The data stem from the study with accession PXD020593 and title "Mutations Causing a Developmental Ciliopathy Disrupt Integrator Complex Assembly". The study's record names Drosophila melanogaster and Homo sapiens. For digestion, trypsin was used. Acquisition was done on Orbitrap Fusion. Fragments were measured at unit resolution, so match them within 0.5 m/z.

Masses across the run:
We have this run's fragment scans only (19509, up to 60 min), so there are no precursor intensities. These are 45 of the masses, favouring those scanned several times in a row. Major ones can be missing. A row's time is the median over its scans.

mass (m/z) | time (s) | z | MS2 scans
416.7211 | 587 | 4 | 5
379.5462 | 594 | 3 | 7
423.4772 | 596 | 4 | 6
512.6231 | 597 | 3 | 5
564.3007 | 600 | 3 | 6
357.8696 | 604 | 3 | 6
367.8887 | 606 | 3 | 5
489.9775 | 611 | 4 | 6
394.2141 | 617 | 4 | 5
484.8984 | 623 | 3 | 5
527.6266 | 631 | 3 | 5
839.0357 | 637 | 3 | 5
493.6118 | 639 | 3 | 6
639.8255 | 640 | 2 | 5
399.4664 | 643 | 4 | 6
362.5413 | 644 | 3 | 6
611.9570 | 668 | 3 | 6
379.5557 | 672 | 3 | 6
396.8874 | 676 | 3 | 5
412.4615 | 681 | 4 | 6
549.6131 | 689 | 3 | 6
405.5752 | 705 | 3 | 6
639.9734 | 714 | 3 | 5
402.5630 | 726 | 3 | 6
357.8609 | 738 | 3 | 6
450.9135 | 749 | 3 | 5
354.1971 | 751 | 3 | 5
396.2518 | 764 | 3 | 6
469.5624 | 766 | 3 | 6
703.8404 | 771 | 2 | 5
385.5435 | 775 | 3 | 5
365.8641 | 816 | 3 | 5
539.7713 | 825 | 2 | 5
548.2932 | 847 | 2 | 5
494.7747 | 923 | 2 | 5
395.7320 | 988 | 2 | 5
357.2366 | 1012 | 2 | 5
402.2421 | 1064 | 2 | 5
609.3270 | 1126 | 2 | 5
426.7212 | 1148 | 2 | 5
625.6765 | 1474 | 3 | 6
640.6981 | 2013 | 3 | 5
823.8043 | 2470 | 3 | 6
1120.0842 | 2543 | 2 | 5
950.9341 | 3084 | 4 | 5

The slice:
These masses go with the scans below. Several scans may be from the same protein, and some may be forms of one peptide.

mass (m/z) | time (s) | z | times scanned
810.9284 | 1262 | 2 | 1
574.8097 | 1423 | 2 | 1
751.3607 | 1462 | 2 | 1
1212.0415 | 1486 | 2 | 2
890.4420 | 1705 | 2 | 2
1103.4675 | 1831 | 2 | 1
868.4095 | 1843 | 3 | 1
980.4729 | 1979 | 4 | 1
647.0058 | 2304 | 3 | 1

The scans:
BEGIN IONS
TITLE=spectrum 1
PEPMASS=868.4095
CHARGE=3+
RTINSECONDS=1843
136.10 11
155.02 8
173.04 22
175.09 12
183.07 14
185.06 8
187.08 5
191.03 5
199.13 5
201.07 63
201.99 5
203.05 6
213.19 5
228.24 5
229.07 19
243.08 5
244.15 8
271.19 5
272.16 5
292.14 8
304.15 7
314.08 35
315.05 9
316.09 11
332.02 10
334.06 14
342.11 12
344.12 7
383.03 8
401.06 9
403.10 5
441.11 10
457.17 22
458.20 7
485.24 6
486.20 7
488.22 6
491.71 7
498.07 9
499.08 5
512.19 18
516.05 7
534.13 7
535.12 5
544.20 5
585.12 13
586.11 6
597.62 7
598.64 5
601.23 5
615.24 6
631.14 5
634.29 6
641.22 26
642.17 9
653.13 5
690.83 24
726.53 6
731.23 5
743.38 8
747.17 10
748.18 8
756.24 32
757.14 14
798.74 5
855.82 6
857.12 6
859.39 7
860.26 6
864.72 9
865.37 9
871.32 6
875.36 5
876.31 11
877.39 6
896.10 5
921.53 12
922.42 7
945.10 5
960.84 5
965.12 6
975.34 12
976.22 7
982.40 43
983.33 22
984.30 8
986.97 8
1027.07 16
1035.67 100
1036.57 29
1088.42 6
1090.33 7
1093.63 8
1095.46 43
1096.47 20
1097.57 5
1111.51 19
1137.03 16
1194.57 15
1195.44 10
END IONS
Marked peaks: 136.10: imm. Y, 173.04: a2, 175.09: y1, 183.07: b2-H2O, 201.07: b2, 314.08: b3-H2O, 316.09: b6++, 332.02: b3, 401.06: b4-H2O, 441.11: y3, 491.71: y8++, 512.19: y4, 534.13: b5, 631.14: b6, 641.22: y5, 642.17: y5 isotope, 690.83: y17+++, 743.38: y12++, 756.24: y6, 757.14: y6 isotope, 865.37: y14++, 875.36: b8, 921.53: y15++, 982.40: y8, 983.33: y8 isotope, 986.97: y16++, 1035.67: y17++, 1095.46: y9, 1096.47: y9 isotope, 1137.03: y19++, 1194.57: y10, 1195.44: y10 isotope
Best candidate: EAMSDPMLDQYQVILLDEAHER (0.99)
From: ATP-dependent RNA helicase DHX15 homolog (Dhx15, Q7K3M5, Drosophila melanogaster)

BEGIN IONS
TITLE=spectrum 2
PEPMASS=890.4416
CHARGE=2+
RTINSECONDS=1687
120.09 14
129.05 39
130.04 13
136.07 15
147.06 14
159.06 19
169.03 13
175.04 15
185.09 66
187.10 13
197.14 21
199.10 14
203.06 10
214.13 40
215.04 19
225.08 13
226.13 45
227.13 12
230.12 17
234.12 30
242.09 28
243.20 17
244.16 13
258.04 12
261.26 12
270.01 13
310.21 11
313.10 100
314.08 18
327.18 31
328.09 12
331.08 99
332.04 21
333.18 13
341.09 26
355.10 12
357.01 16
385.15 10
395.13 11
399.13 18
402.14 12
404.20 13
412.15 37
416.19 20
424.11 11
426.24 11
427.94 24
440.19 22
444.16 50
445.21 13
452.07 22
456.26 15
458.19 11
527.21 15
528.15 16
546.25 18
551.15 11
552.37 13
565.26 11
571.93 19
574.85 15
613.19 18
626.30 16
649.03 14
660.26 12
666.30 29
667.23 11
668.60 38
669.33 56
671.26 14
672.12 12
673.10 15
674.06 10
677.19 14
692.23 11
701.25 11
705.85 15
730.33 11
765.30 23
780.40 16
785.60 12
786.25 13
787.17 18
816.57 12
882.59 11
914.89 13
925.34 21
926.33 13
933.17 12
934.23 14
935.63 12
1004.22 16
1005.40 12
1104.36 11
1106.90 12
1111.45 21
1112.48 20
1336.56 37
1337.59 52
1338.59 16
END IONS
Marked peaks: 120.09: imm. F, 129.05: y1-H2O, 147.06: y1, 159.06: imm. W, 175.04: a2, 185.09: b2-H2O, 203.06: b2, 234.12: y2, 313.10: b3-H2O, 331.08: b3, 333.18: y3, 404.20: y4, 416.19: a4, 426.24: b4-H2O, 444.16: b4, 445.21: b4 isotope, 551.15: y5, 666.30: y6, 667.23: y6 isotope, 668.60: y11++, 669.33: b6, 765.30: y7, 925.34: y8, 926.33: y8 isotope, 1111.45: y9, 1336.56: y11
Best candidate: TTQIPQWC[+57.0215]VDFAVSK (0.99)
From: ATP-dependent RNA helicase DHX15 homolog (Dhx15, Q7K3M5, Drosophila melanogaster)

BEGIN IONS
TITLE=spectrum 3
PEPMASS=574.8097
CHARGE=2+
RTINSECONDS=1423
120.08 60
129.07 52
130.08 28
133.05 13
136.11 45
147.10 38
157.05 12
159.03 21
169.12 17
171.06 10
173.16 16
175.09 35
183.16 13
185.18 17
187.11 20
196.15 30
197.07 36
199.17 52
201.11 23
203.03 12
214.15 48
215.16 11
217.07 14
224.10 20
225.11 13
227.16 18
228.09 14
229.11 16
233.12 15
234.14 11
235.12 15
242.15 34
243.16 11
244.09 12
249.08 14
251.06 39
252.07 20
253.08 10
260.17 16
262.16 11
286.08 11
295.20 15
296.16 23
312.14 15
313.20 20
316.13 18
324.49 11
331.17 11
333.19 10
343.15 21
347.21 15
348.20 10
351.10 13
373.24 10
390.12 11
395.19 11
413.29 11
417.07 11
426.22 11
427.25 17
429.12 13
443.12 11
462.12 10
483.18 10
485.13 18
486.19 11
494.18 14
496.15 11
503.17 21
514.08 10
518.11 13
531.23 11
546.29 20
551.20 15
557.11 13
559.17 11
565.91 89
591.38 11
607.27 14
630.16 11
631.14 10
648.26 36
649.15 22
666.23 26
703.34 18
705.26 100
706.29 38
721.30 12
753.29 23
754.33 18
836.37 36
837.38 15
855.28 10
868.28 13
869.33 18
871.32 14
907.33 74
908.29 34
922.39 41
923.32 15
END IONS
Marked peaks: 120.08: imm. F, 129.07: y1-H2O, 147.10: y1, 214.15: a2, 224.10: b2-H2O, 242.15: b2, 260.17: y2, 295.20: b3-H2O, 296.16: b3-NH3, 313.20: b3, 347.21: y3, 426.22: b4-H2O, 427.25: b4-NH3, 483.18: b5-H2O, 494.18: y4, 551.20: y5, 565.91: parent-H2O++, 648.26: y6, 705.26: y7, 706.29: y7 isotope, 836.37: y8, 837.38: y8 isotope, 871.32: b9-H2O, 907.33: y9, 908.29: y9 isotope
Best candidate: QLAMGPGFSLK (0.99)
From: Serine/threonine-protein kinase PITSLRE (Pitslre, Q9VPC0, Drosophila melanogaster)

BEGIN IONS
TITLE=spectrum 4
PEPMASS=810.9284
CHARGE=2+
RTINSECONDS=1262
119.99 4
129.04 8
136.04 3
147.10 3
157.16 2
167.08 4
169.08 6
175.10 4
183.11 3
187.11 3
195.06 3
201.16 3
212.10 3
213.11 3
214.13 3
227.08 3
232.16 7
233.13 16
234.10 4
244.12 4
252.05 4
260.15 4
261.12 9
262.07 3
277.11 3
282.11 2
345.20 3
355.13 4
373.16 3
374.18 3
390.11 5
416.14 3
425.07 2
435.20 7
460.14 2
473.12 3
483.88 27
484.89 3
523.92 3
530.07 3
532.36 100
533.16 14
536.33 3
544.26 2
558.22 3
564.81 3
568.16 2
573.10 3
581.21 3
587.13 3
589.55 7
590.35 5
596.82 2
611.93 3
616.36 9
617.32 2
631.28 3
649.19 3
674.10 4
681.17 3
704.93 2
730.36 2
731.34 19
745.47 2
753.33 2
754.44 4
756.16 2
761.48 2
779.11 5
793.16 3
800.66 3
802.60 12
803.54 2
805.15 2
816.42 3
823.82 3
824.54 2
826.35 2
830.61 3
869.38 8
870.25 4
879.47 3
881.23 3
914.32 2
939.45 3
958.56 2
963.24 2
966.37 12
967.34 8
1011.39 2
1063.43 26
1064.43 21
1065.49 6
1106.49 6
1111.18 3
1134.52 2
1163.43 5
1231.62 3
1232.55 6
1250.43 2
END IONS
Marked peaks: 119.99: imm. F, 175.10: y1, 232.16: y2, 233.13: a2, 261.12: b2, 345.20: y3, 390.11: b3, 416.14: y4, 473.12: y5, 483.88: y10++, 532.36: y11++, 558.22: b5, 616.36: y13++, 802.60: parent-NH3++, 869.38: y9, 870.25: y9 isotope, 966.37: y10, 967.34: y10 isotope, 1063.43: y11, 1064.43: y11 isotope, 1134.52: y12, 1231.62: y13
Best candidate: IFEPAPPPNANGAIGR (0.99)
From: ATP-dependent RNA helicase DHX15 homolog (Dhx15, Q7K3M5, Drosophila melanogaster)

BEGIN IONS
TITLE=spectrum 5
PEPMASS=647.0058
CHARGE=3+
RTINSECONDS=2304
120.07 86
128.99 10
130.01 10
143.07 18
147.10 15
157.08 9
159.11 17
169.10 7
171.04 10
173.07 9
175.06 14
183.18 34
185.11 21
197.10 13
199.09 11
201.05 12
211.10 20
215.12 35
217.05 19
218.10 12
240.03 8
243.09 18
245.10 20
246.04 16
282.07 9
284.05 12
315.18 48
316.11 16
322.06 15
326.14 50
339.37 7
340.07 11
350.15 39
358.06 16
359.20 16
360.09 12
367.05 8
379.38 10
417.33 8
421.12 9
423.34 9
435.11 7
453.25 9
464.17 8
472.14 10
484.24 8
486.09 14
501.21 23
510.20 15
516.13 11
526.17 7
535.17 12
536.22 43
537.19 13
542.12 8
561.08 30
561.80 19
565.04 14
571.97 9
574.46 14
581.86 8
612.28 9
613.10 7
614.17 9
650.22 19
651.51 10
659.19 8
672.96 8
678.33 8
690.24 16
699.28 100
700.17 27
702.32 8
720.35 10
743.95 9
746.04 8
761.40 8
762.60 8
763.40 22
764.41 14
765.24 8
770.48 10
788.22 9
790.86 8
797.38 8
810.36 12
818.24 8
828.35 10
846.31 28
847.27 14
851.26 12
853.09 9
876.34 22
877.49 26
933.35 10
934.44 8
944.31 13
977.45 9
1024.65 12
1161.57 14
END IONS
Marked peaks: 120.07: imm. F, 147.10: y1, 159.11: imm. W, 201.05: y2-NH3, 215.12: a2, 218.10: y2, 243.09: b2, 315.18: y3, 340.07: b3, 350.15: y6++, 435.11: b4-H2O, 453.25: b4, 484.24: y4-NH3, 501.21: y4, 699.28: y6, 700.17: y6 isotope, 743.95: y13++, 828.35: y7-H2O, 846.31: y7, 847.27: y7 isotope, 977.45: y8, 1161.57: y10
Best candidate: ELPLPIDPSMFPTWPAK (0.99)
From: Serine/threonine-protein kinase PITSLRE (Pitslre, Q9VPC0, Drosophila melanogaster)

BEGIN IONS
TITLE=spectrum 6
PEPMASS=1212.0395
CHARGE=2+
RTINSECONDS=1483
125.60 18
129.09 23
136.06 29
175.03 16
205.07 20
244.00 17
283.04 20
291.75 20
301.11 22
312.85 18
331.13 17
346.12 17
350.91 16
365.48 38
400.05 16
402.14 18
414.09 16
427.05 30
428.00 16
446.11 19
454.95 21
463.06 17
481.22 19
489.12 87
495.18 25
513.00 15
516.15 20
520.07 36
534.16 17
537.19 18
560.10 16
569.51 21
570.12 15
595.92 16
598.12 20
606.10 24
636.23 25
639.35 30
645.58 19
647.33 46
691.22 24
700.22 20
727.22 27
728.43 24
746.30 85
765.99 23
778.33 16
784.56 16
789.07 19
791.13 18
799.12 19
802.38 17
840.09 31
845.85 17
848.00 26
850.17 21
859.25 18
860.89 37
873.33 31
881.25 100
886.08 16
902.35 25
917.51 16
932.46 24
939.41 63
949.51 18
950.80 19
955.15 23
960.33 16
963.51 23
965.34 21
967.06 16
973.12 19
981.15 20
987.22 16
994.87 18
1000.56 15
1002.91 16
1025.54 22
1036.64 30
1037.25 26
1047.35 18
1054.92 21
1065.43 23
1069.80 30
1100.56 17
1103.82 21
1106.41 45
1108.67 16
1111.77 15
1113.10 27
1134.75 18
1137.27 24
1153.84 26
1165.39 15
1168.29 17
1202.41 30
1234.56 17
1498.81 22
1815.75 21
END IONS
Marked peaks: 136.06: imm. Y, 175.03: y1, 205.07: b2, 244.00: b3-H2O, 331.13: b4-H2O, 402.14: y3, 446.11: b5-H2O, 489.12: y4, 560.10: y5, 647.33: y6, 727.22: a7, 746.30: y7, 902.35: b8, 932.46: y9, 973.12: b9, 1106.41: y11, 1234.56: y12
Best candidate: GFGSDQYFASEQSSADVSASLNR (0.99)
From: ADP-ribosylation factor GTPase activating protein 3, isoform H (ArfGAP3, A8JNX0, Drosophila melanogaster)

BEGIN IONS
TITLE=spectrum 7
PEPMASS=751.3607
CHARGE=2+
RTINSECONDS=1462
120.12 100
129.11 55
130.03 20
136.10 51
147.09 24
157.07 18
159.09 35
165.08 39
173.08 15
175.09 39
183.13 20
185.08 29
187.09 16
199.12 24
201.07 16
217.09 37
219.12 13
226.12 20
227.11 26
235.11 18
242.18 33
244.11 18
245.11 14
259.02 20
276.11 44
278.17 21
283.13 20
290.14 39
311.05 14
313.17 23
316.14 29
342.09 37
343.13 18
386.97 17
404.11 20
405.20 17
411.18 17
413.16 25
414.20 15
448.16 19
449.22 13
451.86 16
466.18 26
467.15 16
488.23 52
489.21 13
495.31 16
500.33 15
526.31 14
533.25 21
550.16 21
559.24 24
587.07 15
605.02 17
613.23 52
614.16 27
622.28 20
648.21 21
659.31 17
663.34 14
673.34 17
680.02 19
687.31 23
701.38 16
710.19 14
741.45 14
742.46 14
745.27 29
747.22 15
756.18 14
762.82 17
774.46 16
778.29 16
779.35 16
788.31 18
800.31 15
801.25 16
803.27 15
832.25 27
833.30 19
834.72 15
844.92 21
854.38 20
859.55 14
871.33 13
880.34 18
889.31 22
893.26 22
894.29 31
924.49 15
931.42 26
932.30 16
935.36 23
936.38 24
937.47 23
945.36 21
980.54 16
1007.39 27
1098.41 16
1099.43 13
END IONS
Marked peaks: 129.11: y1-H2O, 136.10: imm. Y, 147.09: y1, 259.02: b2-NH3, 276.11: b2, 278.17: y2, 386.97: b3-NH3, 404.11: b3, 488.23: y4, 489.21: y4 isotope, 550.16: b4-NH3, 559.24: y5, 673.34: y6, 788.31: y7, 935.36: y8, 1098.41: y9, 1099.43: y9 isotope
Best candidate: FQQYFDNAPLMK (0.99)
From: ATP-dependent RNA helicase DHX15 homolog (Dhx15, Q7K3M5, Drosophila melanogaster)

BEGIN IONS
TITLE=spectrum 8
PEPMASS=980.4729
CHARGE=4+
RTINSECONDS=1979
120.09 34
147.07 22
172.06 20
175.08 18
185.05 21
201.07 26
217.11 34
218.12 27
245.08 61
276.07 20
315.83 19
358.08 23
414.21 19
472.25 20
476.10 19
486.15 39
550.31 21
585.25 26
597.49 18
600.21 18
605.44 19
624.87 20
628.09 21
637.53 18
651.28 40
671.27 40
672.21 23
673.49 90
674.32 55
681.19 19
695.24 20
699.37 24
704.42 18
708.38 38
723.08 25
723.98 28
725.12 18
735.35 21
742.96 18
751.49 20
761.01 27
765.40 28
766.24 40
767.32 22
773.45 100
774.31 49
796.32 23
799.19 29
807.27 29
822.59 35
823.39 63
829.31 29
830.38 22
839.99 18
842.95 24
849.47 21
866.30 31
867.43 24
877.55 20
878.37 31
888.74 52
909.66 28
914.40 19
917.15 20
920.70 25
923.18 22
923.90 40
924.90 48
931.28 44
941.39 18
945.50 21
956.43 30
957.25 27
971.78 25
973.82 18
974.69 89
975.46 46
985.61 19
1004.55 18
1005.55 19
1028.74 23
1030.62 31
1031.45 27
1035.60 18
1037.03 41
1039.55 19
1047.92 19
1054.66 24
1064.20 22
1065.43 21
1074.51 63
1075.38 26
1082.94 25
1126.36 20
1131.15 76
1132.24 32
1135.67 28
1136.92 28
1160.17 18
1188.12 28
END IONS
Marked peaks: 120.09: imm. F, 147.07: y1, 217.11: a2, 245.08: b2, 673.49: y11++, 723.08: y12++, 773.45: b13++, 888.74: y15++, 941.39: b8, 974.69: y17++, 1037.03: b18++, 1074.51: y19++, 1131.15: y20++, 1188.12: y31+++ or y21++
Best candidate: MLIASC[+57.0215]QHNC[+57.0215]SNEILSITAMLSVPQC[+57.0215]FVRPNEAK (0.99)
From: ATP-dependent RNA helicase DHX15 homolog (Dhx15, Q7K3M5, Drosophila melanogaster)

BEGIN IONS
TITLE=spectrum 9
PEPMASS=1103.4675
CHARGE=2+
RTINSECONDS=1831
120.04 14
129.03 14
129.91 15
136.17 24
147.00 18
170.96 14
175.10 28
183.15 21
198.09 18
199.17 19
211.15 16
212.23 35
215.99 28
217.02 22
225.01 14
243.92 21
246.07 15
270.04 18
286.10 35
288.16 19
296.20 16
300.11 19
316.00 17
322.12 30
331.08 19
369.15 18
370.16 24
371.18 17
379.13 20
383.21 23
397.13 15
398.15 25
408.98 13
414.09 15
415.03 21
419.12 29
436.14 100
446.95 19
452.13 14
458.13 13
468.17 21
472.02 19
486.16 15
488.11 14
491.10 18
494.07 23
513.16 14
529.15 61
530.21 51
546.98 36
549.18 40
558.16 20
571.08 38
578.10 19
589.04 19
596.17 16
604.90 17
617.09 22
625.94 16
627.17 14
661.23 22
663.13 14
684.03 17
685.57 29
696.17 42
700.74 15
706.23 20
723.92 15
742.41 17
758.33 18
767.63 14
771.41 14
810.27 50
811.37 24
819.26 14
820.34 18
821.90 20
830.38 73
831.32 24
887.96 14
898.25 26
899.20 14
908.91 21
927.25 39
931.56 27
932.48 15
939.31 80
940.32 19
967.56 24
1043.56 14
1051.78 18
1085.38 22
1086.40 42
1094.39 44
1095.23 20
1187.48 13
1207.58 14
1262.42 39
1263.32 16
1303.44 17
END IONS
Marked peaks: 120.04: imm. F, 175.10: y1, 215.99: b2, 322.12: y2, 414.09: b4-H2O, 415.03: b4-NH3, 419.12: y3-NH3, 436.14: y3, 529.15: b5-H2O, 546.98: b5, 549.18: y4, 696.17: y5, 810.27: y6, 811.37: y6 isotope, 830.38: y12++, 887.96: y13++, 927.25: b8-NH3, 939.31: y7, 940.32: y7 isotope, 1085.38: y8-NH3, 1094.39: parent-H2O++, 1262.42: y9, 1263.32: y9 isotope
Best candidate: QSSEDPNWC[+57.0215]YENFINFR (0.99)
From: ATP-dependent RNA helicase DHX15 homolog (Dhx15, Q7K3M5, Drosophila melanogaster)

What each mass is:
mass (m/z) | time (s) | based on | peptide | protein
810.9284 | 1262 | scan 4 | IFEPAPPPNANGAIGR | Dhx15
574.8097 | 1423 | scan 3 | QLAMGPGFSLK | Pitslre
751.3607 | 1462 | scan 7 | FQQYFDNAPLMK | Dhx15
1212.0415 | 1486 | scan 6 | GFGSDQYFASEQSSADVSASLNR | ArfGAP3
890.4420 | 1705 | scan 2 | TTQIPQWC[+57.0215]VDFAVSK | Dhx15
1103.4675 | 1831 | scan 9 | QSSEDPNWC[+57.0215]YENFINFR | Dhx15
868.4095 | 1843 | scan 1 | EAMSDPMLDQYQVILLDEAHER | Dhx15
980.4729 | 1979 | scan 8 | MLIASC[+57.0215]QHNC[+57.0215]SNEILSITAMLSVPQC[+57.0215]FVRPNEAK | Dhx15
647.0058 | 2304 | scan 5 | ELPLPIDPSMFPTWPAK | Pitslre

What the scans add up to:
- Scans 1, 2, 4, 7, 8 and 9: 6 peptides of ATP-dependent RNA helicase DHX15 homolog (Dhx15, Q7K3M5, Drosophila melanogaster). These scans cover residues 102-116, 177-198, 233-244, 333-348, 507-540 and 569-585 of its 729 residues.
- Scans 3 and 5: 2 peptides of Serine/threonine-protein kinase PITSLRE (Pitslre, Q9VPC0, Drosophila melanogaster). These scans cover residues 853-869 and 941-951 of its 952 residues.